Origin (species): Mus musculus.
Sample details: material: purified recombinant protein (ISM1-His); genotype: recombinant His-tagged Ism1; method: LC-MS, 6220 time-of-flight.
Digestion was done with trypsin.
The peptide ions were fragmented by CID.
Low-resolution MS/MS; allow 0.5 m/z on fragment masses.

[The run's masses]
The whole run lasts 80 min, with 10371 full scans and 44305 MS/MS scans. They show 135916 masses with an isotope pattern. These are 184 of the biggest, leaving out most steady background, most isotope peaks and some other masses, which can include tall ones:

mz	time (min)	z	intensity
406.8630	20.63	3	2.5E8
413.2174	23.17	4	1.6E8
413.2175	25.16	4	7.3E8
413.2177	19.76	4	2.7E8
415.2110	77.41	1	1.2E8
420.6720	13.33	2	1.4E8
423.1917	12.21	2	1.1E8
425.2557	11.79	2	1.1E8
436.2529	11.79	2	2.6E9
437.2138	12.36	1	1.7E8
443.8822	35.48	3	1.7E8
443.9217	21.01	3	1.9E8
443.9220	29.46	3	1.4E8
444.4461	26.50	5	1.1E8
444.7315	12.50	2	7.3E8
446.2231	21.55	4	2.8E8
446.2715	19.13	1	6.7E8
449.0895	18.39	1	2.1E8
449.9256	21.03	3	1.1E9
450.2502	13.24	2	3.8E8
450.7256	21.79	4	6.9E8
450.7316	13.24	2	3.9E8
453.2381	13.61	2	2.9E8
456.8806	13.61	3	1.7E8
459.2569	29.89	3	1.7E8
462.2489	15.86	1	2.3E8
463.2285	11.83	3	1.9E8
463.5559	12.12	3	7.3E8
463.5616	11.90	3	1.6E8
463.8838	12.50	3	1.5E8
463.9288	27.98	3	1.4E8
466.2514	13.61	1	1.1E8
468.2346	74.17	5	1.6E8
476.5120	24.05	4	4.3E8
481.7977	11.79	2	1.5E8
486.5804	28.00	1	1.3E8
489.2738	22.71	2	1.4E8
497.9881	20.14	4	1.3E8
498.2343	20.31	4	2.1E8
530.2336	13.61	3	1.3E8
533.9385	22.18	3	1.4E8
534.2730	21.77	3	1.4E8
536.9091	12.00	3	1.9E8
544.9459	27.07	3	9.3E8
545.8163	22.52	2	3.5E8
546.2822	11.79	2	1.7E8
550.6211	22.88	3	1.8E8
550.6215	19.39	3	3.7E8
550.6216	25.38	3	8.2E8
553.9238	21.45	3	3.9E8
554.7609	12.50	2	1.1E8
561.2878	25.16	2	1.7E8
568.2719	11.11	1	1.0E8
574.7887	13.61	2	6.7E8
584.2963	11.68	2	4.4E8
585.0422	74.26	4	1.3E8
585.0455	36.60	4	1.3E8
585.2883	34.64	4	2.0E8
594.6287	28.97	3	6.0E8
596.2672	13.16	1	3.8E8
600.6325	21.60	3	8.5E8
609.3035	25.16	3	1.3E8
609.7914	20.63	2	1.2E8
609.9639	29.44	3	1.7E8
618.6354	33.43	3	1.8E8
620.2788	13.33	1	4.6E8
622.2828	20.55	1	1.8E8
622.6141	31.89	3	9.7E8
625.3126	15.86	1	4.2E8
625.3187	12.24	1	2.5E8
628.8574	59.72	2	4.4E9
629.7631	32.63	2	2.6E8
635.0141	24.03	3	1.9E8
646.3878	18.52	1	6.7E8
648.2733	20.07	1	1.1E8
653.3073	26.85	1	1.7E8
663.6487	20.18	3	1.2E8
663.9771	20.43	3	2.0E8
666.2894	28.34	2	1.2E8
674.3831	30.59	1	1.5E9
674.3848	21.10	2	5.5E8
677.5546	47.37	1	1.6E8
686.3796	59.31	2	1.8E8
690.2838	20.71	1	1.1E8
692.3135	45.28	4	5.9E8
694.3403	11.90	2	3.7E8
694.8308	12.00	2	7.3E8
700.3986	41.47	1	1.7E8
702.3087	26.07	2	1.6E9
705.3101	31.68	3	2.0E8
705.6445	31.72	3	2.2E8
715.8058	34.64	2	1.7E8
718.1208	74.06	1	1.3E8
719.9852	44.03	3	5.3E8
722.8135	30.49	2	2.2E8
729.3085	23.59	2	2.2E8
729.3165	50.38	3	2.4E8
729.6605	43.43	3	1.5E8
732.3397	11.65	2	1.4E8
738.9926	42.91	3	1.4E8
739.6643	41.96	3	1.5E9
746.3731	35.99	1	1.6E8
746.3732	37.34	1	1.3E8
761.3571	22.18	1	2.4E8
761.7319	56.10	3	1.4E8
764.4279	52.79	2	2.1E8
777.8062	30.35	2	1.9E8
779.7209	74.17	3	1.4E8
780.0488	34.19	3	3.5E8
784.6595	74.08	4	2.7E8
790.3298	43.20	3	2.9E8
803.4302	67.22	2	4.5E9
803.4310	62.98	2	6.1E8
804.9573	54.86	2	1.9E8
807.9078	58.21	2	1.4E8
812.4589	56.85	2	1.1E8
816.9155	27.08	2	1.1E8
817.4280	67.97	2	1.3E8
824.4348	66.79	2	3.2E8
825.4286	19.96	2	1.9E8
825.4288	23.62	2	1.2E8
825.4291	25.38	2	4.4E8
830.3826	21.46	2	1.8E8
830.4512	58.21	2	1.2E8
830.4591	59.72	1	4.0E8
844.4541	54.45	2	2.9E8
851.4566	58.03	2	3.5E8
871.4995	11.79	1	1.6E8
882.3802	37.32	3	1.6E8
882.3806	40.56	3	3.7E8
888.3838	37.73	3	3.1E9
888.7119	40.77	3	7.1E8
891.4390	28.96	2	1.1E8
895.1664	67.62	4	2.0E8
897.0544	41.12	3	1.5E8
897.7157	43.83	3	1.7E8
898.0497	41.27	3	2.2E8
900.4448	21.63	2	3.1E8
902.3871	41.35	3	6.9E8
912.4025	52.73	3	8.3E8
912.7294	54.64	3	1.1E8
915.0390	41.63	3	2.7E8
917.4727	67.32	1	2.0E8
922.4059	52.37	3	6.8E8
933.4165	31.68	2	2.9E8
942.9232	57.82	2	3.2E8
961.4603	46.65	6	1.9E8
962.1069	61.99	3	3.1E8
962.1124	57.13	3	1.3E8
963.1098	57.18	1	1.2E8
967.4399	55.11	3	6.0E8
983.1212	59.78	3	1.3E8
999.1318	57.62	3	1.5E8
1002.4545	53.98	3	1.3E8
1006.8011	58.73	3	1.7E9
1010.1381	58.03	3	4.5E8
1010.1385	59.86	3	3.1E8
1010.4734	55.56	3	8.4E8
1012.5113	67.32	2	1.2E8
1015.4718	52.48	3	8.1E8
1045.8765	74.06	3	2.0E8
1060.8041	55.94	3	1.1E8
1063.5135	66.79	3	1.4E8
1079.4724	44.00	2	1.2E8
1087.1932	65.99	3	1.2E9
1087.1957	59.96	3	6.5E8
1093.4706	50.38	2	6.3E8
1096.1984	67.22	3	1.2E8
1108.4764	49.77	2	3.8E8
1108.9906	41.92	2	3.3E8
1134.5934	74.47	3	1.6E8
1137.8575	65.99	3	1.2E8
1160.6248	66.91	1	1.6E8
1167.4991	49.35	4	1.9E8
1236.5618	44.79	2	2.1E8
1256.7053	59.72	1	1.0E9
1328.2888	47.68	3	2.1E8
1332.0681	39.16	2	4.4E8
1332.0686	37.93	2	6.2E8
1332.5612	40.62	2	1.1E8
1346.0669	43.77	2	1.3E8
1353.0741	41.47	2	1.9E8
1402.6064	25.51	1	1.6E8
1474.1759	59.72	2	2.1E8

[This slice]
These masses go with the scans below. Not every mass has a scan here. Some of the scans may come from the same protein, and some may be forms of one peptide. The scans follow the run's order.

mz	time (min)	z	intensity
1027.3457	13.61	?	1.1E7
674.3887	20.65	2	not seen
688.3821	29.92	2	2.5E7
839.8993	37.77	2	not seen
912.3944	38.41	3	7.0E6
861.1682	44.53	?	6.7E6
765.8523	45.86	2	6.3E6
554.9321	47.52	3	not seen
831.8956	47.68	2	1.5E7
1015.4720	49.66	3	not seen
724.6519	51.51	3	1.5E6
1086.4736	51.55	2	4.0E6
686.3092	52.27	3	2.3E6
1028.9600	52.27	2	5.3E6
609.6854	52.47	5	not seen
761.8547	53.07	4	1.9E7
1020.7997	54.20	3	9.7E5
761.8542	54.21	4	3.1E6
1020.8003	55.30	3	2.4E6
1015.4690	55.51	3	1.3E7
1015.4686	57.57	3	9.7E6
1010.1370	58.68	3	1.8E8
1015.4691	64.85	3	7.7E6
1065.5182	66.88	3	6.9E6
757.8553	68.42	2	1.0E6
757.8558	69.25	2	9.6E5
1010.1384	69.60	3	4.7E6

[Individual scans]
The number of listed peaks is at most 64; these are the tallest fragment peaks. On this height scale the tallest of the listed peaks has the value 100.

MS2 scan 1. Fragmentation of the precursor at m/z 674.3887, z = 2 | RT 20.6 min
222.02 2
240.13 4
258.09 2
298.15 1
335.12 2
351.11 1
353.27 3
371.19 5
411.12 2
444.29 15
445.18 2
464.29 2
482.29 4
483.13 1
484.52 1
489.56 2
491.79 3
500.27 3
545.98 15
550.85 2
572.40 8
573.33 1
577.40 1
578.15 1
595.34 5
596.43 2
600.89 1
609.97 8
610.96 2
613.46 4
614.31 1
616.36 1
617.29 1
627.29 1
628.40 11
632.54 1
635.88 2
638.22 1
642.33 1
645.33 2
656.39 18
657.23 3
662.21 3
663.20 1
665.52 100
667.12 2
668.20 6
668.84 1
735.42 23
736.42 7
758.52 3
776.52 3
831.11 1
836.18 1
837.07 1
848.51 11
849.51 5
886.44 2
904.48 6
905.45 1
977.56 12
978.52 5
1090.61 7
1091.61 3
First choice: EKLEIYKPTAR
ID confidence: confident, 99%
Source protein: Isthmin-1 (Ism1, A2ATD1)
Ion assignments:
240.13 → b2-H2O
258.09 → b2
353.27 → b3-H2O
371.19 → b3
444.29 → y4
445.18 → y4 13C
482.29 → b4-H2O
483.13 → b4-H2O 13C
500.27 → b4
545.98 → y9++
572.40 → y5
573.33 → y5 13C
595.34 → b5-H2O
609.97 → y10++
613.46 → b5
614.31 → b5 13C
665.52 → parent-H2O++
735.42 → y6
736.42 → y6 13C
758.52 → b6-H2O
776.52 → b6
848.51 → y7
849.51 → y7 13C
904.48 → b7
905.45 → b7 13C
977.56 → y8
978.52 → y8 13C
1090.61 → y9
1091.61 → y9 13C

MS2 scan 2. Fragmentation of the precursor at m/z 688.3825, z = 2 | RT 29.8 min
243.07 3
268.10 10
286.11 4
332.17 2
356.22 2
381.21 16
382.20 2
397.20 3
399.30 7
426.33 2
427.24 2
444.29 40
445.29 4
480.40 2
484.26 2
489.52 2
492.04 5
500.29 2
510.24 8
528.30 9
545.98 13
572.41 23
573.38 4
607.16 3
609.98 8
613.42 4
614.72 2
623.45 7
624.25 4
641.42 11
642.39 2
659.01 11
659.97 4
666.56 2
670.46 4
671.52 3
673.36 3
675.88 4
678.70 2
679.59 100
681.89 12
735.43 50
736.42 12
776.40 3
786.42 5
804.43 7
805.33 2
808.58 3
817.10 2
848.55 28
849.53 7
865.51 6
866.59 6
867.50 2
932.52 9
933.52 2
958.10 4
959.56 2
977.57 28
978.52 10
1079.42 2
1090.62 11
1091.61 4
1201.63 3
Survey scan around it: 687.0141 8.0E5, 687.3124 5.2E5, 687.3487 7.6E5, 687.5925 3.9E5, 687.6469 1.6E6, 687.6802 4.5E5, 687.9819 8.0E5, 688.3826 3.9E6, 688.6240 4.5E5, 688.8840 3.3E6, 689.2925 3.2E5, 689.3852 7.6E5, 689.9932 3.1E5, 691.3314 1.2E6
Compared with scan 1, the neutral mass is about 27.99 Da heavier. Recurring here: scan 1's y4, y5, y6, y7, y8, y9, y9++ and y10++. Shifted by that mass: scan 1's b2 to 286.11, b3 to 399.30, b4 to 528.30, b5 to 641.42, b6 to 804.43.
First choice: [+27.9949]-EKLEIYKPTAR
ID confidence: likely, 80%
Source protein: Isthmin-1 (Ism1, A2ATD1), if the peptide is right
Ion assignments:
268.10 → b2-H2O
286.11 → b2
381.21 → b3-H2O
399.30 → b3
444.29 → y4
445.29 → y4 13C
510.24 → b4-H2O
528.30 → b4
545.98 → y9++
572.41 → y5
573.38 → y5 13C
609.98 → y10++
613.42 → a5
623.45 → b5-H2O
641.42 → b5
642.39 → b5 13C
679.59 → parent-H2O++
735.43 → y6
736.42 → y6 13C
776.40 → a6
786.42 → b6-H2O
804.43 → b6
805.33 → b6 13C
848.55 → y7
849.53 → y7 13C
932.52 → b7
933.52 → b7 13C
959.56 → y8-H2O
977.57 → y8
978.52 → y8 13C
1090.62 → y9
1091.61 → y9 13C
1201.63 → b10

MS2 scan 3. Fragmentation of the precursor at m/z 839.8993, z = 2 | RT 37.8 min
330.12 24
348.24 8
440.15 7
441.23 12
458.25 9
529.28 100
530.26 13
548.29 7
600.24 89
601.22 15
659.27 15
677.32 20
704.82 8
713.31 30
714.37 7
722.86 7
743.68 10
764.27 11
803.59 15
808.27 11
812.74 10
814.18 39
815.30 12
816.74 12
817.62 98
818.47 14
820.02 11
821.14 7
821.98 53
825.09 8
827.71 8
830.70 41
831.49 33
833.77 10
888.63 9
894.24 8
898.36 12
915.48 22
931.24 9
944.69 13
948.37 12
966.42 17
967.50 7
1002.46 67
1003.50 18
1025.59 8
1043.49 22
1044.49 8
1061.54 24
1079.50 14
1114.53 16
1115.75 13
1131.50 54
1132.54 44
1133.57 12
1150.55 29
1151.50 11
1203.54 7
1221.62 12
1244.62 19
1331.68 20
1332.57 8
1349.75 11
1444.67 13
First choice: SM[+15.9949]LSLESTTLAAQHC[+71.0371]
ID confidence: probable, 90%
Source protein: Isthmin-1 (Ism1, A2ATD1)
Ion assignments:
330.12 → y2 or b3-H2O
348.24 → b3
440.15 → y3-H2O
441.23 → y3-NH3
458.25 → y3 or y8++
529.28 → y4
548.29 → b5
600.24 → y5
601.22 → y5 13C
659.27 → b6-H2O
677.32 → b6
713.31 → y6
714.37 → y6 13C
722.86 → y13++
764.27 → b7
830.70 → parent-H2O++
898.36 → y8-NH3
915.48 → y8
948.37 → b9-H2O
966.42 → b9
967.50 → b9 13C
1002.46 → y9
1003.50 → y9 13C
1061.54 → b10-H2O
1079.50 → b10
1131.50 → y10
1132.54 → y10 13C
1150.55 → b11
1151.50 → b11 13C
1203.54 → b12-H2O
1221.62 → b12
1244.62 → y11
1331.68 → y12 or b13-H2O
1349.75 → b13
1444.67 → y13

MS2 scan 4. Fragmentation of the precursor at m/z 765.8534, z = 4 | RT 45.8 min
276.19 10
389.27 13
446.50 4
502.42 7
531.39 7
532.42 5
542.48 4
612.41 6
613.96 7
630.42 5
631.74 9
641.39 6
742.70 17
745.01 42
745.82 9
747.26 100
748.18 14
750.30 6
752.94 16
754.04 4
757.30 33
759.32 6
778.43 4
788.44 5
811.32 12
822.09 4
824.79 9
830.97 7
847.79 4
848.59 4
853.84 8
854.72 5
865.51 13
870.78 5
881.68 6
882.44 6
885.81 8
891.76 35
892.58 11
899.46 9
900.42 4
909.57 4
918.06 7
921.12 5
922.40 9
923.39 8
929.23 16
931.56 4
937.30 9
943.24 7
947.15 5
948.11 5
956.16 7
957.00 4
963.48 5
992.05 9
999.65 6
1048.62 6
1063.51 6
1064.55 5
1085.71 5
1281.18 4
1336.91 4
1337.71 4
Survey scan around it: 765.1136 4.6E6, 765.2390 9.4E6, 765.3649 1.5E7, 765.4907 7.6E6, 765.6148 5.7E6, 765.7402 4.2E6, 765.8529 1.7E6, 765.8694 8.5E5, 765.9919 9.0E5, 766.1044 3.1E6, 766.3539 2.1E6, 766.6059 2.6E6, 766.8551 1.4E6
First choice: SM[+15.9949]LSLESTTLAAQHC[+71.0371]C[+71.0371]YGDNM[+15.9949]QLITR
ID confidence: probable, 90%
Source protein: Isthmin-1 (Ism1, A2ATD1)
Ion assignments:
276.19 → y2
389.27 → y3
502.42 → y4
612.41 → y5-H2O
630.42 → y5
830.97 → b15++
865.51 → b8
891.76 → y7
892.58 → y7 13C
918.06 → b16++
956.16 → y15++
999.65 → b17++
1063.51 → y9
1064.55 → y9 13C
1085.71 → b19++
1336.91 → b23++

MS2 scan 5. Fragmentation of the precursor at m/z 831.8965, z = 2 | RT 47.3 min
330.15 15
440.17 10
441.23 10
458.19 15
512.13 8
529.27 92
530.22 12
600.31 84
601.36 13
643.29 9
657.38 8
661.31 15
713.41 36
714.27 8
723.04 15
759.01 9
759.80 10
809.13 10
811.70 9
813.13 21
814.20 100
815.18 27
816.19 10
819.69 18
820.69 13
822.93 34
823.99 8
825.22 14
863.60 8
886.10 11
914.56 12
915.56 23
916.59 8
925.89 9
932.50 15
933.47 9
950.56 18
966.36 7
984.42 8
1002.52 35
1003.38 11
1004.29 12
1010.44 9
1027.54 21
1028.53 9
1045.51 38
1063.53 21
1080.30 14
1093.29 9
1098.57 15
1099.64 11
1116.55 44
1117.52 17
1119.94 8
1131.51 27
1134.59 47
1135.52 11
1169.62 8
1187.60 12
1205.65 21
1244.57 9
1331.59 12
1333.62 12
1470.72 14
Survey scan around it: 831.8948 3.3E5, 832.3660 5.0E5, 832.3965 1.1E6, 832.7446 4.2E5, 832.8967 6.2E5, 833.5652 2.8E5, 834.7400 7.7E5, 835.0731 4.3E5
Against scan 3, the neutral mass is about 16.01 Da lighter. The peaks in common include that scan's y4, y5, y6, y8, y9, y10, y11 and y13++. Moved by the same mass: that scan's b6 to 661.31, b9 to 950.56, b10 to 1063.53, b11 to 1134.59, b12 to 1205.65.
First choice: SMLSLESTTLAAQHC[+71.0371]
ID confidence: probable, 90%
Source protein: Isthmin-1 (Ism1, A2ATD1)
Ion assignments:
330.15 → y2
440.17 → y3-H2O
458.19 → y3
529.27 → y4
530.22 → y4 13C
600.31 → y5
601.36 → y5 13C
643.29 → b6-H2O
661.31 → b6
713.41 → y6
714.27 → y6 13C
723.04 → y13++
822.93 → parent-H2O++
915.56 → y8
916.59 → y8 13C
932.50 → b9-H2O
933.47 → b9-H2O 13C
950.56 → b9
1002.52 → y9
1003.38 → y9 13C
1045.51 → b10-H2O
1063.53 → b10
1116.55 → b11-H2O
1117.52 → b11-H2O 13C
1131.51 → y10
1134.59 → b11
1135.52 → b11 13C
1187.60 → b12-H2O
1205.65 → b12
1244.57 → y11
1331.59 → y12
1333.62 → b13
1470.72 → b14

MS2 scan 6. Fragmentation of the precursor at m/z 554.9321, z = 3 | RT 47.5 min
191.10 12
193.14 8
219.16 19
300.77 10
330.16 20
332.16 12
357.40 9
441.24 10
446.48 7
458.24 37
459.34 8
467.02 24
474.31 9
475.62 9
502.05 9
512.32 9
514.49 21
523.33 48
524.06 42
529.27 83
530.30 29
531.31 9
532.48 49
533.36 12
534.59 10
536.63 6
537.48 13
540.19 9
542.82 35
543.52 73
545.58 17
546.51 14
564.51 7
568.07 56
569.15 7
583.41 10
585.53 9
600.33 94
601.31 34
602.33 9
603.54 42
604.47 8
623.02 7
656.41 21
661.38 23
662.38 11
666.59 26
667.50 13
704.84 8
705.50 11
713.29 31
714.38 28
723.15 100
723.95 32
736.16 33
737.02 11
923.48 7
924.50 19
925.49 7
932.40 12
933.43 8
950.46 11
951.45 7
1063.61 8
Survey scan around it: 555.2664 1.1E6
The same neutral mass as scan 5, at another charge and at about the same time. The peaks in common include that scan's b9, b10, y2, y3, y4, y5, y6 and y13++.
First choice: SMLSLESTTLAAQHC[+71.0371]
ID confidence: probable, 90%
Source protein: Isthmin-1 (Ism1, A2ATD1)
Ion assignments:
191.10 → a2
193.14 → y1
219.16 → b2
300.77 → y5++
330.16 → y2
332.16 → b3
357.40 → y6++
441.24 → y3-NH3
458.24 → y3
459.34 → y3 13C
467.02 → b9-H2O++
502.05 → y9++
523.33 → b10-H2O++
529.27 → y4
530.30 → y4 13C
532.48 → b10++
568.07 → b11++
600.33 → y5
601.31 → y5 13C
603.54 → b12++
623.02 → y11++
661.38 → b6
662.38 → b6 13C
666.59 → y12++
713.29 → y6
723.15 → y13++
736.16 → b14++
950.46 → b9
951.45 → b9 13C
1063.61 → b10

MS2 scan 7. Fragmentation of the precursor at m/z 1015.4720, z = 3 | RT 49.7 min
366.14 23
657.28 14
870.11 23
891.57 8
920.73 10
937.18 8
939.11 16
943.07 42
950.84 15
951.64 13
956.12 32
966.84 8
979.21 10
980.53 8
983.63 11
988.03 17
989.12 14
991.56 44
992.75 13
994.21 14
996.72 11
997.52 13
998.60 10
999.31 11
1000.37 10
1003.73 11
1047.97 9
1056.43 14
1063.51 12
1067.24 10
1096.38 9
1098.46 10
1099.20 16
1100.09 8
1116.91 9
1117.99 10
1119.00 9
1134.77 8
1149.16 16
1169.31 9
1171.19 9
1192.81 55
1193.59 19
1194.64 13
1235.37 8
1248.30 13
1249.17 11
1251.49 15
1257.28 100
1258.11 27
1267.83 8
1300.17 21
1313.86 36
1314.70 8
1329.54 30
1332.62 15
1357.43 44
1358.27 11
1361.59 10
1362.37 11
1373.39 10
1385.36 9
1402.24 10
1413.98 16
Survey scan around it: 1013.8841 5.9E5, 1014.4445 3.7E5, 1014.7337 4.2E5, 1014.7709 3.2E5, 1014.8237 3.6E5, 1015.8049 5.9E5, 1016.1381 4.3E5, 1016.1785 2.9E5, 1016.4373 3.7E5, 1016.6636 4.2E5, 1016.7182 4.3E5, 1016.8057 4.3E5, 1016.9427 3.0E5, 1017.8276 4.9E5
Compared with scan 6, this peptide measures about 1381.62 Da heavier. Shifted by that mass, divided by the ion's charge: that scan's y6++ to 1047.97 (y17++ here), y9++ to 1192.81 (y20++ here), y11++ to 1313.86 (y22++ here), y12++ to 1357.43 (y23++ here), y13++ to 1413.98 (y24++ here).
First choice: SMLSLESTTLAAQHC[+71.0371]C[+71.0371]YGDNM[+15.9949]QLITR
ID confidence: probable, 90%
Source protein: Isthmin-1 (Ism1, A2ATD1)
Ion assignments:
891.57 → y7
920.73 → y14++
943.07 → y24+++
956.12 → y15++
991.56 → y16++ or b17++
1047.97 → y17++
1063.51 → y9 or b10
1098.46 → y18++
1134.77 → b20++ or b11
1149.16 → y19++
1192.81 → y20++
1257.28 → y21++
1313.86 → y22++
1357.43 → y23++
1385.36 → b24++
1413.98 → y24++

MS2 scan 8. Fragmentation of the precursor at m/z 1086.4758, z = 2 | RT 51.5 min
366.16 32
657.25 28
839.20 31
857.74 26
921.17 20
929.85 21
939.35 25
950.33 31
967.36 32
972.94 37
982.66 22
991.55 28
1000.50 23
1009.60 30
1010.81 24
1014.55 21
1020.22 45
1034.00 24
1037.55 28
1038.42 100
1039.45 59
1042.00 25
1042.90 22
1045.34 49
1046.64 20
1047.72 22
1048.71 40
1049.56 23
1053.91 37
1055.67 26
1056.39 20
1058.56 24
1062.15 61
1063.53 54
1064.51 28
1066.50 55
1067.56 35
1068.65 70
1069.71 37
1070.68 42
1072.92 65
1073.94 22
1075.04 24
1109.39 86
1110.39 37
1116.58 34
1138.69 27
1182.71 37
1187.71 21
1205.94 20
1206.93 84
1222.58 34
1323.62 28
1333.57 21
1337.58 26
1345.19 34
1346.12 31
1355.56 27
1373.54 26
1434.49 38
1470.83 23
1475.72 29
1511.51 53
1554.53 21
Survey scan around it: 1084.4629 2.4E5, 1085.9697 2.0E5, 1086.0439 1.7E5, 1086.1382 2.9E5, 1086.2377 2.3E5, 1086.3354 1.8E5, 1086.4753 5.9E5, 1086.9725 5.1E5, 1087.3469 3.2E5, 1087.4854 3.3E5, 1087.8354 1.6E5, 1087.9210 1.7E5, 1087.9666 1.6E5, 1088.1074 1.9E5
Compared with scan 5, the neutral mass is about 509.16 Da heavier. The peaks in common include scan 5's b10, b13 and b14. Moved by the same mass: that scan's y2 to 839.20 (y6 here), y3 to 967.36 (y7 here), y4 to 1038.42 (y8 here), y5 to 1109.39 (y9 here), y6 to 1222.58 (y10 here).
First choice: SMLSLESTTLAAQHC[+71.0371]C[+71.0371]YGD
ID confidence: probable, 90%
Source protein: Isthmin-1 (Ism1, A2ATD1)
Ion assignments:
839.20 → y6
921.17 → y16++
950.33 → b9 or y7-NH3
967.36 → y7
991.55 → b17++
1034.00 → y18-H2O++
1038.42 → y8
1039.45 → y8 13C
1063.53 → b10
1064.51 → b10 13C
1109.39 → y9
1110.39 → y9 13C
1116.58 → b11-H2O
1222.58 → y10
1323.62 → y11
1333.57 → b13
1470.83 → b14
1511.51 → y13

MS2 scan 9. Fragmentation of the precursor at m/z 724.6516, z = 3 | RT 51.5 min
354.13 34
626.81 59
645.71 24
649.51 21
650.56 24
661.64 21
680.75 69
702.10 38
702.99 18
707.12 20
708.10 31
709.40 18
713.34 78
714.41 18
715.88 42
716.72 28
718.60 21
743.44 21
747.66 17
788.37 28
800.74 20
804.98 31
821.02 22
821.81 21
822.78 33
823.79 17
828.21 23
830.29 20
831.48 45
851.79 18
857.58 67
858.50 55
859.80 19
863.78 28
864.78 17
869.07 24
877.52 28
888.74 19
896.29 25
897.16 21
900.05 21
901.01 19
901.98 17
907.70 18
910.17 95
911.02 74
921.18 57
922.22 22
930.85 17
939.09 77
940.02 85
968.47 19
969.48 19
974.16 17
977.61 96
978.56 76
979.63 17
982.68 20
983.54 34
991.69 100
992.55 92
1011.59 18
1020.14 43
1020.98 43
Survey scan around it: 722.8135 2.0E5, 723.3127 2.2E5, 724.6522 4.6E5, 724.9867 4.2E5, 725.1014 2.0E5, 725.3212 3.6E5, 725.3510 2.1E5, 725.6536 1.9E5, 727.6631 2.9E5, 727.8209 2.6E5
First choice: SMLSLESTTLAAQHC[+71.0371]C[+71.0371]YGD
ID confidence: possible, 45%
Source protein: Isthmin-1 (Ism1, A2ATD1), if the peptide is right
Ion assignments:
354.13 → y3
702.10 → y5
702.99 → y5 13C
821.02 → y14++
822.78 → b15++
877.52 → y15++
910.17 → b16++
921.18 → y16++
977.61 → y17++
991.69 → b17++
1020.14 → b18++

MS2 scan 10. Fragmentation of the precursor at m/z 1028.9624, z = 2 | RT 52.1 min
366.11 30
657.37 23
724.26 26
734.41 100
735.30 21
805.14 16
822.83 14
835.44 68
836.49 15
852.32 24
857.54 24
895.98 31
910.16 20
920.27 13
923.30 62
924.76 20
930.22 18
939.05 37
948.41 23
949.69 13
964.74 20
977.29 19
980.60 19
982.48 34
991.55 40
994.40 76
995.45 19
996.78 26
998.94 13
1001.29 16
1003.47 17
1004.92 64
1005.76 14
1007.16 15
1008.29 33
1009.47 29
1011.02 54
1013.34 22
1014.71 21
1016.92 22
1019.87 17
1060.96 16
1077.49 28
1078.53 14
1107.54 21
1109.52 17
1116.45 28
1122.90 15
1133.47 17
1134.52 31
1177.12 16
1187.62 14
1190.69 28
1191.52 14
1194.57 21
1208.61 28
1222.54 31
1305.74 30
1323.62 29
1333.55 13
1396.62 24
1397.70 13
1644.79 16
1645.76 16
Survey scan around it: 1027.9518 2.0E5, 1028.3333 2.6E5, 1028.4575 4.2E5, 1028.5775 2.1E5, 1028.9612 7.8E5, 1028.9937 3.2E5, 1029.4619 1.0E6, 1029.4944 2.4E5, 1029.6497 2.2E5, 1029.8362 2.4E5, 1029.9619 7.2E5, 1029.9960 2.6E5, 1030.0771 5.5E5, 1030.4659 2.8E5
Compared with scan 8, the neutral mass is about 115.03 Da lighter. Shared peaks include scan 8's b13 and b17++. Moved by the same mass: scan 8's y6 to 724.26 (y5 here), y7 to 852.32 (y6 here), y8 to 923.30 (y7 here), y9 to 994.40 (y8 here), y10 to 1107.54 (y9 here).
First choice: SMLSLESTTLAAQHC[+71.0371]C[+71.0371]YG
ID confidence: probable, 90%
Source protein: Isthmin-1 (Ism1, A2ATD1)
Ion assignments:
724.26 → y5
852.32 → y6
910.16 → b16++
923.30 → y7
991.55 → b17++
994.40 → y8
995.45 → y8 13C
1019.87 → parent-H2O++
1107.54 → y9
1134.52 → b11
1187.62 → b12-H2O
1208.61 → y10
1333.55 → b13
1396.62 → y12
1397.70 → y12 13C
1644.79 → b15
1645.76 → b15 13C

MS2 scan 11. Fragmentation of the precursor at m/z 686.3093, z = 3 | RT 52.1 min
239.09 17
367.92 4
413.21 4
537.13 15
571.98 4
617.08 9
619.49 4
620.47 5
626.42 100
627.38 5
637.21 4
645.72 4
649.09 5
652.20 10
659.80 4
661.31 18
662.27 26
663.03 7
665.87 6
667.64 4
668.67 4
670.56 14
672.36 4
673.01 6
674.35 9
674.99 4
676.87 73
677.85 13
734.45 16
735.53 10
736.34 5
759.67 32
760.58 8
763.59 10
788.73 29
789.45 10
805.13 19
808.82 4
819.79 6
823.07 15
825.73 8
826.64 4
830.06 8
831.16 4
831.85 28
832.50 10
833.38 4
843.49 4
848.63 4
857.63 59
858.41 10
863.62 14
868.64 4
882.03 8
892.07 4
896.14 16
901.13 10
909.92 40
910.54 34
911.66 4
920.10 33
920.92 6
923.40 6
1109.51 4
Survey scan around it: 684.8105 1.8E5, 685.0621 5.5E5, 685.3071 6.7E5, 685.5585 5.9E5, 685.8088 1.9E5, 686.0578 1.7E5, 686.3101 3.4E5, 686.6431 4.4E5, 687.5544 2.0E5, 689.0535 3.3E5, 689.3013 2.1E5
Compared with scan 5, this peptide measures about 394.13 Da heavier. Shared peaks include that scan's b6. Shifted by that mass, divided by the ion's charge: scan 5's y4 to 923.40 (y7 here), y13++ to 920.10 (y16++ here).
First choice: SMLSLESTTLAAQHC[+71.0371]C[+71.0371]YG
ID confidence: probable, 85%
Source protein: Isthmin-1 (Ism1, A2ATD1)
Ion assignments:
239.09 → y2
413.21 → y3
661.31 → b6
763.59 → y13++
819.79 → y14++
823.07 → b15++
863.62 → y15++
901.13 → b16-H2O++
909.92 → b16++
920.10 → y16++
923.40 → y7

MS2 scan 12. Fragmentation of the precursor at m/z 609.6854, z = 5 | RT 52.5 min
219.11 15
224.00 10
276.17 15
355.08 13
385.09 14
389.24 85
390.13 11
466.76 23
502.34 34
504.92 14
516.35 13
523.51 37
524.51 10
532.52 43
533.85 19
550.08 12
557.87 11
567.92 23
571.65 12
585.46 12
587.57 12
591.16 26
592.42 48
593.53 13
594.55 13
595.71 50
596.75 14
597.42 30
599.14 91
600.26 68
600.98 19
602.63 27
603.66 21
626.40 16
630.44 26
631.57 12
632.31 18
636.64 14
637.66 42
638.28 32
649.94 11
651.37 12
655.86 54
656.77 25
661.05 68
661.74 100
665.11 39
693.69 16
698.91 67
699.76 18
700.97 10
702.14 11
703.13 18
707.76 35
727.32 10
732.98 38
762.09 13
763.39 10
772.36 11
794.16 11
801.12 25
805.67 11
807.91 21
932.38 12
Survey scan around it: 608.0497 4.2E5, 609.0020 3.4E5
Relative to scan 4, the neutral mass is about 15.99 Da lighter. The peaks in common include that scan's y2, y3, y4 and y5.
First choice: SMLSLESTTLAAQHC[+71.0371]C[+71.0371]YGDNM[+15.9949]QLITR
ID confidence: probable, 90%
Source protein: Isthmin-1 (Ism1, A2ATD1)
Ion assignments:
219.11 → b2
276.17 → y2
389.24 → y3
390.13 → y3 13C
502.34 → y4
630.44 → y5
631.57 → y5 13C
637.66 → y15+++
732.98 → y18+++
932.38 → b9-H2O

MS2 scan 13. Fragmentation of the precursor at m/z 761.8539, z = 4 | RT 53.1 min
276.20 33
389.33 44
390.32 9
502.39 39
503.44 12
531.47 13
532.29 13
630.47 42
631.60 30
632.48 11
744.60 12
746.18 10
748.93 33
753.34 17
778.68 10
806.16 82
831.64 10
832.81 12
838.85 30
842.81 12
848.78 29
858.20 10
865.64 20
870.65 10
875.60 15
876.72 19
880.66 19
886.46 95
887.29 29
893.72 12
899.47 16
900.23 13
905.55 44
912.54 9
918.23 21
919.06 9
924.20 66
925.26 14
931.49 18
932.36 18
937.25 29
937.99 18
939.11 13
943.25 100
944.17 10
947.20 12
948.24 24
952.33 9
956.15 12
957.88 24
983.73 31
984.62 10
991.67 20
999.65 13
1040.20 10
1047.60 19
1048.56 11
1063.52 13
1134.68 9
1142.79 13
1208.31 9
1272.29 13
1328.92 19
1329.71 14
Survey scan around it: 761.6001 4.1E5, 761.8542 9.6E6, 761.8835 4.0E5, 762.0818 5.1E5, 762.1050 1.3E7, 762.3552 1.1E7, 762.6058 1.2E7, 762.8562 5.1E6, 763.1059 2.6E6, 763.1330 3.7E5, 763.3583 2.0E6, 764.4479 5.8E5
First choice: SM[+15.9949]LSLESTTLAAQHC[+71.0371]C[+71.0371]YGDNMQLITR
ID confidence: possible, 50%
Lower-ranked matches: SMLSLESTTLAAQHC[+71.0371]C[+71.0371]YGDNM[+15.9949]QLITR [unlikely, 20%]; SMLSLESTTLAAQH[+15.9949]C[+71.0371]C[+71.0371]YGDNMQLITR [unlikely, 20%]
The fragments leave the site open.
Source protein: Isthmin-1 (Ism1, A2ATD1)
Ion assignments (first sequence):
276.20 → y2
389.33 → y3
390.32 → y3 13C
502.39 → y4
503.44 → y4 13C
630.47 → y5
848.78 → y13++
875.60 → y7
912.54 → y14++
918.23 → b16++
948.24 → y15++
983.73 → y16++
999.65 → b17++
1040.20 → y17++
1047.60 → y9
1048.56 → y9 13C
1142.79 → b20++
1208.31 → b21++
1272.29 → b22++
1328.92 → b23++

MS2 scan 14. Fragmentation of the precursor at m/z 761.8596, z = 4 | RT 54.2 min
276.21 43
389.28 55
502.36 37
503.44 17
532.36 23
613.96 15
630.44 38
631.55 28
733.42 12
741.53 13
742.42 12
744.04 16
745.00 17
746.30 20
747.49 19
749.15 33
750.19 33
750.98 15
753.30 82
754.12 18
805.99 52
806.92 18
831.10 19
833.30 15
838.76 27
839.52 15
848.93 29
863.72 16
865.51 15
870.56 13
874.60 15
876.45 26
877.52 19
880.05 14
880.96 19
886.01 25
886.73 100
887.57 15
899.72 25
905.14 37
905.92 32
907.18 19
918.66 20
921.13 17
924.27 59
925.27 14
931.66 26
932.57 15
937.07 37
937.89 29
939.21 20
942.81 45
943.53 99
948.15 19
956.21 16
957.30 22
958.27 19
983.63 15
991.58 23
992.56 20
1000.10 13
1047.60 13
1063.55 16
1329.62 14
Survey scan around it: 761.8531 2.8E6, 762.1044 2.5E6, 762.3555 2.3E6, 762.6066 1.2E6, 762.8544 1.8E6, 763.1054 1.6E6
The same neutral mass as scan 12, in a different charge state, but 2 min later. Recurring here: that scan's y2, y3, y4 and y5.
First choice: SMLSLESTTLAAQHC[+71.0371]C[+71.0371]YGDNM[+15.9949]QLITR
ID confidence: likely, 75%
Lower-ranked matches: SM[+15.9949]LSLESTTLAAQHC[+71.0371]C[+71.0371]YGDNMQLITR [unlikely, 10%]
The fragments leave the site open.
Source protein: Isthmin-1 (Ism1, A2ATD1)
Ion assignments (first sequence):
276.21 → y2
389.28 → y3
502.36 → y4
503.44 → y4 13C
532.36 → b5
613.96 → y10++ or y14+++
630.44 → y5
838.76 → y21+++
876.45 → y22+++
905.14 → y23+++
942.81 → y24+++
956.21 → y15++
991.58 → y16++ or b17++
1063.55 → y9 or b10

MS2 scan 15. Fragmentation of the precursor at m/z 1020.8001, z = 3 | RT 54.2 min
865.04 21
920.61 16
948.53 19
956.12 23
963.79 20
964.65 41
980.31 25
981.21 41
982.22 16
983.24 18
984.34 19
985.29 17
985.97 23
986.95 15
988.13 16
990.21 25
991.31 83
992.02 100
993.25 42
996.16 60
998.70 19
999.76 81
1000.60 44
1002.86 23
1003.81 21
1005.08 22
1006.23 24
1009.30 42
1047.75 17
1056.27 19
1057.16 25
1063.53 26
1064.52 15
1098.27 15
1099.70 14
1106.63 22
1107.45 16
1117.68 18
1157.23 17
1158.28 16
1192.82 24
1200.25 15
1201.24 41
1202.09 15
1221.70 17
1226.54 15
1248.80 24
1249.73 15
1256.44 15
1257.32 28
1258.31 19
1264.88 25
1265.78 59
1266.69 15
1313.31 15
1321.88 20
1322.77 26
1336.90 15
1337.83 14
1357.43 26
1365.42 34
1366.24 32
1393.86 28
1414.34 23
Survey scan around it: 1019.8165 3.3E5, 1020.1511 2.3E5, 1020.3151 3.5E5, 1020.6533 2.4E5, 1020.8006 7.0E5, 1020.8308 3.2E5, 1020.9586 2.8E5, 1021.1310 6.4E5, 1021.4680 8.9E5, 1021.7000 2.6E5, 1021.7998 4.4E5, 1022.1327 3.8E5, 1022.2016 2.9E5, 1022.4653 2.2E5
The same neutral mass as scan 4, in a different charge state, but 8 min later. Shared peaks include scan 4's b17++, b23++, y9 and y15++.
First choice: SM[+15.9949]LSLESTTLAAQHC[+71.0371]C[+71.0371]YGDNM[+15.9949]QLITR
ID confidence: probable, 90%
Source protein: Isthmin-1 (Ism1, A2ATD1)
Ion assignments:
920.61 → y14++
956.12 → y15++
991.31 → y16++
999.76 → b17++
1063.53 → y9
1064.52 → y9 13C
1192.82 → y20++
1221.70 → b12
1226.54 → y10
1257.32 → y21++
1336.90 → b23++
1357.43 → y23++

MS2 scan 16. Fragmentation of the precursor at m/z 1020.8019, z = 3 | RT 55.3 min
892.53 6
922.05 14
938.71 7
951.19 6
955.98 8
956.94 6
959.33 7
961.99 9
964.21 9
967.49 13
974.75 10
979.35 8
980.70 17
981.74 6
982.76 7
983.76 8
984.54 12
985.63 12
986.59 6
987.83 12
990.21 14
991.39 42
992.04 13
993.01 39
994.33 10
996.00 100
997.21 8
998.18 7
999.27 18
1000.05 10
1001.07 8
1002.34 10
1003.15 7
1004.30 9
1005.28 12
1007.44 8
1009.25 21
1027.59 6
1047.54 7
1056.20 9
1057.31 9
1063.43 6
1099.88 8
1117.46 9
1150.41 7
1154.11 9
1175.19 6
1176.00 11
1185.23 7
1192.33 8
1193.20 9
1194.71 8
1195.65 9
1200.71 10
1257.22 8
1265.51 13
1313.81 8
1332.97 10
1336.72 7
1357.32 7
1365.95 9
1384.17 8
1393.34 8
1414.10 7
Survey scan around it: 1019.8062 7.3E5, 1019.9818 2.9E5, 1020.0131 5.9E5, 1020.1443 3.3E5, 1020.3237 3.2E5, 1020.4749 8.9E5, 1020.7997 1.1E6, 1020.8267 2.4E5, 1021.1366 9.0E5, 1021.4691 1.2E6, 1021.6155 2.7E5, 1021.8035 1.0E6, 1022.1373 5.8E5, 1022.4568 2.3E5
The same neutral mass as scan 4, at another charge, but 9 min later. Shared peaks include scan 4's b23++, y9 and y15++.
First choice: SM[+15.9949]LSLESTTLAAQHC[+71.0371]C[+71.0371]YGDNM[+15.9949]QLITR
ID confidence: probable, 85%
Source protein: Isthmin-1 (Ism1, A2ATD1)
Ion assignments:
955.98 → y15++
991.39 → y16++
1063.43 → y9
1257.22 → y21++
1313.81 → y22++
1336.72 → b23++
1357.32 → y23++
1393.34 → b24++

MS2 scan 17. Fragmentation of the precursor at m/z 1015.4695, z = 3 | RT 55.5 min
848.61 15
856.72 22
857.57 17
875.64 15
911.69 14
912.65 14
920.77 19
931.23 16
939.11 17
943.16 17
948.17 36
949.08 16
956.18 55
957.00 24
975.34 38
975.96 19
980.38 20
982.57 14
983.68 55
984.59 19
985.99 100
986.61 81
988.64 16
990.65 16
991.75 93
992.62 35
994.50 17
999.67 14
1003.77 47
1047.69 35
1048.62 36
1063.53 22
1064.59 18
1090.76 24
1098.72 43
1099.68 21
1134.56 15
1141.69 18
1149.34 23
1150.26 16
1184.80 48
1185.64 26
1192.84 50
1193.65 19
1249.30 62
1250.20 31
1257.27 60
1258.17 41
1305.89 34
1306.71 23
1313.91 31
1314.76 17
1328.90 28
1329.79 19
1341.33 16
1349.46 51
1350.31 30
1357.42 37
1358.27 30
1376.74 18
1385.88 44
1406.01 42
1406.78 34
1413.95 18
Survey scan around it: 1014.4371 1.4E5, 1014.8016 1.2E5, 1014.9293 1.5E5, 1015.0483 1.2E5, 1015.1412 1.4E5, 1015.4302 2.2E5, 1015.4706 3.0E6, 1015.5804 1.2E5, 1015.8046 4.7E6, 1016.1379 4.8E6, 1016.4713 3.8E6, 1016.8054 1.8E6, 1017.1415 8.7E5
Against scan 15, the neutral mass is about 15.99 Da lighter. Recurring here: scan 15's b17++. Shifted by that mass, divided by the ion's charge: scan 15's b23++ to 1328.90, y9 to 1047.69, y14++ to 912.65, y15++ to 948.17, y16++ to 983.68.
First choice: SM[+15.9949]LSLESTTLAAQHC[+71.0371]C[+71.0371]YGDNMQLITR
ID confidence: possible, 50%
Lower-ranked matches: SMLSLESTTLAAQHC[+71.0371]C[+71.0371]YGDNM[+15.9949]QLITR [unlikely, 30%]; SMLSLESTTLAAQH[+15.9949]C[+71.0371]C[+71.0371]YGDNMQLITR [unlikely, 5%]
The fragments leave the site open.
Source protein: Isthmin-1 (Ism1, A2ATD1)
Ion assignments (first sequence):
848.61 → y13++
875.64 → y7
912.65 → y14++
948.17 → y15++
983.68 → y16++
986.61 → y25+++
990.65 → y8 or b17-H2O++
999.67 → b17++
1047.69 → y9
1090.76 → y18++
1184.80 → y20++
1249.30 → y21++
1305.89 → y22++
1328.90 → b23++
1349.46 → y23++
1406.01 → y24++

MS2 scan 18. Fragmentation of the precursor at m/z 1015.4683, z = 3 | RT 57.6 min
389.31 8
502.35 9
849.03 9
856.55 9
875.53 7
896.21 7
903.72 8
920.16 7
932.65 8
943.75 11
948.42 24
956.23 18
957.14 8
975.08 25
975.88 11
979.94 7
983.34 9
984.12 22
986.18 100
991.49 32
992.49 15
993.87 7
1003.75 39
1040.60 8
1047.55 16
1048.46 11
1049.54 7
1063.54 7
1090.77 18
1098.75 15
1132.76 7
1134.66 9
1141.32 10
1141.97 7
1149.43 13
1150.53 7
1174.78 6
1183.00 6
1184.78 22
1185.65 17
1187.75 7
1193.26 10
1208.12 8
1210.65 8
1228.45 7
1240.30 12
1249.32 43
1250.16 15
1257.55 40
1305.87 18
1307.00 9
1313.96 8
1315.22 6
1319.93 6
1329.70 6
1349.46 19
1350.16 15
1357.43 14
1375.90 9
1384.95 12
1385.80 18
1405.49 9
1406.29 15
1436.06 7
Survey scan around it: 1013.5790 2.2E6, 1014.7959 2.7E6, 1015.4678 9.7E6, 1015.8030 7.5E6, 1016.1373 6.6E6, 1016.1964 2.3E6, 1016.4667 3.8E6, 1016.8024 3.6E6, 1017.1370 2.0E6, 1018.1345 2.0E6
Against scan 15, this peptide measures about 16.00 Da lighter. Moved by the same mass, divided by the ion's charge: scan 15's y9 to 1047.55, y10 to 1210.65, y16++ to 983.34, y20++ to 1184.78, y21++ to 1249.32.
First choice: SM[+15.9949]LSLESTTLAAQHC[+71.0371]C[+71.0371]YGDNMQLITR
ID confidence: likely, 75%
Lower-ranked matches: SMLSLESTTLAAQH[+15.9949]C[+71.0371]C[+71.0371]YGDNMQLITR [unlikely, 10%]
The fragments leave the site open.
Source protein: Isthmin-1 (Ism1, A2ATD1)
Ion assignments (first sequence):
389.31 → y3
502.35 → y4
875.53 → y7
983.34 → y16++
1047.55 → y9
1048.46 → y9 13C
1090.77 → y18++
1141.32 → y19++
1184.78 → y20++
1208.12 → b21++
1210.65 → y10
1240.30 → y21-H2O++
1249.32 → y21++
1305.87 → y22++
1349.46 → y23++ or b13
1384.95 → b24++ or y11
1405.49 → y24++
1436.06 → b25++

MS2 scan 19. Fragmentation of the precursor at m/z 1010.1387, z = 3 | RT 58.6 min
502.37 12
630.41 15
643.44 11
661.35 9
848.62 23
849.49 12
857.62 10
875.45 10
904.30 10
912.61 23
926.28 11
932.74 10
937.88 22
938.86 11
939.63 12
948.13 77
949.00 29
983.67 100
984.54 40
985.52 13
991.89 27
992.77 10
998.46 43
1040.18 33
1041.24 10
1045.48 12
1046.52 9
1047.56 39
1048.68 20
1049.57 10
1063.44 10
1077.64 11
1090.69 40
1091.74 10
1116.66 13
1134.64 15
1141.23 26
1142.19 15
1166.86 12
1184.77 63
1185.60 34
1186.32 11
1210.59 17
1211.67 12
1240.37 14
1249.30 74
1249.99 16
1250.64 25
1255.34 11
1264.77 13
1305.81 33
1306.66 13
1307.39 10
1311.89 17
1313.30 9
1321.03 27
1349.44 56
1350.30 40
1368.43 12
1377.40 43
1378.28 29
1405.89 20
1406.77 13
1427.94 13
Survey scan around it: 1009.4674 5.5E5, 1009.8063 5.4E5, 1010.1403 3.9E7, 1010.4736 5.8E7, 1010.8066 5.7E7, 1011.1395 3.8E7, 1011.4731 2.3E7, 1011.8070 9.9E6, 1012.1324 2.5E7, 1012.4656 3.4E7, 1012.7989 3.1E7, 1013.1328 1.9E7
Compared with scan 7, the neutral mass is about 16.00 Da lighter. Shifted by that mass, divided by the ion's charge: scan 7's b24++ to 1377.40, y7 to 875.45, y14++ to 912.61, y15++ to 948.13, y17++ to 1040.18.
First choice: SMLSLESTTLAAQHC[+71.0371]C[+71.0371]YGDNMQLITR
ID confidence: probable, 90%
Source protein: Isthmin-1 (Ism1, A2ATD1)
Ion assignments:
502.37 → y4
630.41 → y5
661.35 → b6
848.62 → y13++
875.45 → y7
912.61 → y14++
948.13 → y15++
983.67 → y16++
991.89 → b17++
1040.18 → y17++
1045.48 → b10-H2O
1046.52 → b10-H2O 13C
1047.56 → y9
1048.68 → y9 13C
1063.44 → b10
1077.64 → b19++
1090.69 → y18++
1116.66 → b11-H2O
1134.64 → b11 or b20++
1141.23 → y19++
1184.77 → y20++
1210.59 → y10
1211.67 → y10 13C
1249.30 → y21++
1305.81 → y22++
1321.03 → b23++
1349.44 → y23++
1377.40 → b24++
1405.89 → y24++
1427.94 → b25++

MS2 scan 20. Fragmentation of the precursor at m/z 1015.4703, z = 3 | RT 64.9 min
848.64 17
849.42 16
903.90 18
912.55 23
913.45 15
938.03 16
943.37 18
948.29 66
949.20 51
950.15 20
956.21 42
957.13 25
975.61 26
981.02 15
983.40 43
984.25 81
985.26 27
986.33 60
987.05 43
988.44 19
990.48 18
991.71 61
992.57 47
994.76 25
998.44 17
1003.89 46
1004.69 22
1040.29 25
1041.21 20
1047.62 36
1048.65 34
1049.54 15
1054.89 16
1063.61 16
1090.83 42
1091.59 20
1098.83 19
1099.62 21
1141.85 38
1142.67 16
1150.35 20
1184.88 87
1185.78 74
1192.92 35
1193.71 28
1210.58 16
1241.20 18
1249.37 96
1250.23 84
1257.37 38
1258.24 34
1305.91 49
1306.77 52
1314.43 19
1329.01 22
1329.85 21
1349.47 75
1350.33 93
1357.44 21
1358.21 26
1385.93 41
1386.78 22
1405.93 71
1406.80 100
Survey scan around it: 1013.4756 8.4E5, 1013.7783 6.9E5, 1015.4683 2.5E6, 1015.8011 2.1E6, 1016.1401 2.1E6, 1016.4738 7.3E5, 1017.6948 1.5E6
Against scan 15, the neutral mass is about 15.99 Da lighter. Shifted by that mass, divided by the ion's charge: that scan's y9 to 1047.62, y10 to 1210.58, y14++ to 912.55, y16++ to 983.40, y20++ to 1184.88.
First choice: SM[+15.9949]LSLESTTLAAQHC[+71.0371]C[+71.0371]YGDNMQLITR
ID confidence: probable, 90%
Source protein: Isthmin-1 (Ism1, A2ATD1)
Ion assignments:
848.64 → y13++
912.55 → y14++
983.40 → y16++
990.48 → y8
1040.29 → y17++
1047.62 → y9
1090.83 → y18++
1184.88 → y20++
1210.58 → y10
1249.37 → y21++
1305.91 → y22++
1349.47 → y23++ or b13
1405.93 → y24++

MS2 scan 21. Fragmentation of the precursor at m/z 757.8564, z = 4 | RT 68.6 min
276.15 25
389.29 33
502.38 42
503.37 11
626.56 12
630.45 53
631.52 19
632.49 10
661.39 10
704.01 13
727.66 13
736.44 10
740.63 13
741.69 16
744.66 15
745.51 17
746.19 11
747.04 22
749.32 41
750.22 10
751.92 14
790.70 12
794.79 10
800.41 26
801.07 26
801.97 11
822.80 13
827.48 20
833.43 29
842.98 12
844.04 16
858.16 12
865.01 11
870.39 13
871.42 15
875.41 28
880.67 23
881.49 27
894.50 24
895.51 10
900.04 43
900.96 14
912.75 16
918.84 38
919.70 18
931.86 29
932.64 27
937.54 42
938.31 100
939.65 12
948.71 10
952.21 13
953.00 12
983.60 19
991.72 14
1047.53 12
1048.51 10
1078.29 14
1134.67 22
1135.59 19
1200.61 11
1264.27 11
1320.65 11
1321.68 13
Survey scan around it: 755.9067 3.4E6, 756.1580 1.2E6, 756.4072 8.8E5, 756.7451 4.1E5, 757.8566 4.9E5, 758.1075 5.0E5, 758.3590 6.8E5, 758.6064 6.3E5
Same neutral mass as scan 19, at another charge, but 10 min later. Recurring here: scan 19's b17++, b23++, y4, y5, y7, y9, y14++ and y16++.
First choice: SMLSLESTTLAAQHC[+71.0371]C[+71.0371]YGDNMQLITR
ID confidence: probable, 90%
Source protein: Isthmin-1 (Ism1, A2ATD1)
Ion assignments:
276.15 → y2
389.29 → y3
502.38 → y4
503.37 → y4 13C
630.45 → y5
631.52 → y5 13C
661.39 → b6
833.43 → y21+++
875.41 → y7
900.04 → y23+++
912.75 → y14++
937.54 → y24+++
983.60 → y16++
991.72 → b17++
1047.53 → y9
1048.51 → y9 13C
1134.67 → b11 or b20++
1264.27 → b22++
1320.65 → b23++

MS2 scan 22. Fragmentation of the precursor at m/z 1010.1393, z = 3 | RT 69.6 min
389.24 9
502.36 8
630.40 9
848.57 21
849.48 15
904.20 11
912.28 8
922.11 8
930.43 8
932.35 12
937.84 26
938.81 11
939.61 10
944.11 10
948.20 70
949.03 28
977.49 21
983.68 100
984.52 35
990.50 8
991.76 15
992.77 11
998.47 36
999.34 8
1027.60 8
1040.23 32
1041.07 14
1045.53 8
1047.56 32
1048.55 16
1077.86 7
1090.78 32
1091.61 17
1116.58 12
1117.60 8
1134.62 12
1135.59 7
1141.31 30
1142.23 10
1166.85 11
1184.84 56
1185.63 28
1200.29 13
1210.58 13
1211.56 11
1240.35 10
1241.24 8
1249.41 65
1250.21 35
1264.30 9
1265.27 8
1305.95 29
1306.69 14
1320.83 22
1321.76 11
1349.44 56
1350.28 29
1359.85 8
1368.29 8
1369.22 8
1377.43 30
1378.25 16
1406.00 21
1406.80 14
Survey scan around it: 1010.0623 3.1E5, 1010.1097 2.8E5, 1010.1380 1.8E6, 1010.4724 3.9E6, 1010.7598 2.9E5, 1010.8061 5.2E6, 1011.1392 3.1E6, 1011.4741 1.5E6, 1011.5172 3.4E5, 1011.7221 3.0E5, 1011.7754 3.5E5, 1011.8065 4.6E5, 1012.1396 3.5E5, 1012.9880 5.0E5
Same neutral mass as scan 21, in a different charge state. Shared peaks include that scan's b23++, y3, y4, y5, y9, y14++, y16++ and y24+++.
First choice: SMLSLESTTLAAQHC[+71.0371]C[+71.0371]YGDNMQLITR
ID confidence: probable, 90%
Source protein: Isthmin-1 (Ism1, A2ATD1)
Ion assignments:
389.24 → y3
502.36 → y4
630.40 → y5
848.57 → y13++
912.28 → y14++
932.35 → b9-H2O
937.84 → y24+++
948.20 → y15++
983.68 → y16++
990.50 → y8
991.76 → b17++
1040.23 → y17++
1045.53 → b10-H2O
1047.56 → y9
1048.55 → y9 13C
1077.86 → b19++
1090.78 → y18++
1116.58 → b11-H2O
1117.60 → b11-H2O 13C
1134.62 → b11 or b20++
1141.31 → y19++
1184.84 → y20++
1200.29 → b21++
1210.58 → y10
1211.56 → y10 13C
1249.41 → y21++
1264.30 → b22++
1305.95 → y22++
1320.83 → b23++
1349.44 → y23++
1368.29 → b24-H2O++
1377.43 → b24++
1406.00 → y24++

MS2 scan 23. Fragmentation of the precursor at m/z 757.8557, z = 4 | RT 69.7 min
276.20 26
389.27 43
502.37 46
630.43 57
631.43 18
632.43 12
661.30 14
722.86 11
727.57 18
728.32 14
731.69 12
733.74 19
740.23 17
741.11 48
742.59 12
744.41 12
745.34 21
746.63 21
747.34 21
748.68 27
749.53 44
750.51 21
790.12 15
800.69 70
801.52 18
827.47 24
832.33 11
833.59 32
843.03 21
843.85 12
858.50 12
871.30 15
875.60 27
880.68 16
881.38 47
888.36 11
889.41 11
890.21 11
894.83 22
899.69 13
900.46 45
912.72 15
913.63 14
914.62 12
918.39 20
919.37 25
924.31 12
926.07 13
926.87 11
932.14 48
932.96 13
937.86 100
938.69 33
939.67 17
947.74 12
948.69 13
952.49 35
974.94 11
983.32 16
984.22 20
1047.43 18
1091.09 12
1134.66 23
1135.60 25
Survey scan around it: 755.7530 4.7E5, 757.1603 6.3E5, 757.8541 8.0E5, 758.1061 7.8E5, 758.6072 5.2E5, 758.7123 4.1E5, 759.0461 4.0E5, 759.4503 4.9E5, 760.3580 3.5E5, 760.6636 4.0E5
The same neutral mass as scan 19, at another charge, but 11 min later. Shared peaks include scan 19's b6, y4, y5, y7, y9 and y14++.
First choice: SMLSLESTTLAAQHC[+71.0371]C[+71.0371]YGDNMQLITR
ID confidence: probable, 90%
Source protein: Isthmin-1 (Ism1, A2ATD1)
Ion assignments:
276.20 → y2
389.27 → y3
502.37 → y4
630.43 → y5
631.43 → y5 13C
661.30 → b6
744.41 → y6-NH3
858.50 → y7-NH3
875.60 → y7
912.72 → y14++
937.86 → y24+++
1047.43 → y9
1134.66 → b11 or b20++

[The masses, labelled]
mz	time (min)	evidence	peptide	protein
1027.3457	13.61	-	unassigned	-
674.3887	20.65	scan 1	EKLEIYKPTAR	Ism1
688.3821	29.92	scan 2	[+27.9949]-EKLEIYKPTAR (uncertain)	Ism1, if the peptide is right
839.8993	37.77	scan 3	SM[+15.9949]LSLESTTLAAQHC[+71.0371]	Ism1
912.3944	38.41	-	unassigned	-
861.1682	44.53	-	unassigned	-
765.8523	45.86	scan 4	SM[+15.9949]LSLESTTLAAQHC[+71.0371]C[+71.0371]YGDNM[+15.9949]QLITR	Ism1
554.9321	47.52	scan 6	SMLSLESTTLAAQHC[+71.0371]	Ism1
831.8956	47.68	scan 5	SMLSLESTTLAAQHC[+71.0371]	Ism1
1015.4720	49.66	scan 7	SMLSLESTTLAAQHC[+71.0371]C[+71.0371]YGDNM[+15.9949]QLITR	Ism1
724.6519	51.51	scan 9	SMLSLESTTLAAQHC[+71.0371]C[+71.0371]YGD (only a guess)	Ism1, if the peptide is right
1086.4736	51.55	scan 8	SMLSLESTTLAAQHC[+71.0371]C[+71.0371]YGD	Ism1
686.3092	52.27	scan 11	SMLSLESTTLAAQHC[+71.0371]C[+71.0371]YG	Ism1
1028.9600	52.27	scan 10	SMLSLESTTLAAQHC[+71.0371]C[+71.0371]YG	Ism1
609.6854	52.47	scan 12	SMLSLESTTLAAQHC[+71.0371]C[+71.0371]YGDNM[+15.9949]QLITR	Ism1
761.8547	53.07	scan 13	SM[+15.9949]LSLESTTLAAQHC[+71.0371]C[+71.0371]YGDNMQLITR (site uncertain)	Ism1
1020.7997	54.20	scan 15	SM[+15.9949]LSLESTTLAAQHC[+71.0371]C[+71.0371]YGDNM[+15.9949]QLITR	Ism1
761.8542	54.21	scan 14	SMLSLESTTLAAQHC[+71.0371]C[+71.0371]YGDNM[+15.9949]QLITR (site uncertain)	Ism1
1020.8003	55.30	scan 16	SM[+15.9949]LSLESTTLAAQHC[+71.0371]C[+71.0371]YGDNM[+15.9949]QLITR	Ism1
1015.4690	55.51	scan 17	SM[+15.9949]LSLESTTLAAQHC[+71.0371]C[+71.0371]YGDNMQLITR (site uncertain)	Ism1
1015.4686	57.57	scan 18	SM[+15.9949]LSLESTTLAAQHC[+71.0371]C[+71.0371]YGDNMQLITR (site uncertain)	Ism1
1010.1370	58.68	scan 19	SMLSLESTTLAAQHC[+71.0371]C[+71.0371]YGDNMQLITR	Ism1
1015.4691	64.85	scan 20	SM[+15.9949]LSLESTTLAAQHC[+71.0371]C[+71.0371]YGDNMQLITR	Ism1
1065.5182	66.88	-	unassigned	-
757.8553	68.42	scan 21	SMLSLESTTLAAQHC[+71.0371]C[+71.0371]YGDNMQLITR	Ism1
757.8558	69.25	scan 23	SMLSLESTTLAAQHC[+71.0371]C[+71.0371]YGDNMQLITR	Ism1
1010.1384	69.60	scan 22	SMLSLESTTLAAQHC[+71.0371]C[+71.0371]YGDNMQLITR	Ism1

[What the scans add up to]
- Scans 1, 3, 4, 5, 6, 7, 8, 10, 11, 12, 13, 14, 15, 16, 17, 18, 19, 20, 21, 22 and 23: 5 peptides of Isthmin-1 (Ism1, A2ATD1). These scans cover residues 346-356 and 361-386 of its 454 residues. Scans 2 and 9 may belong here too.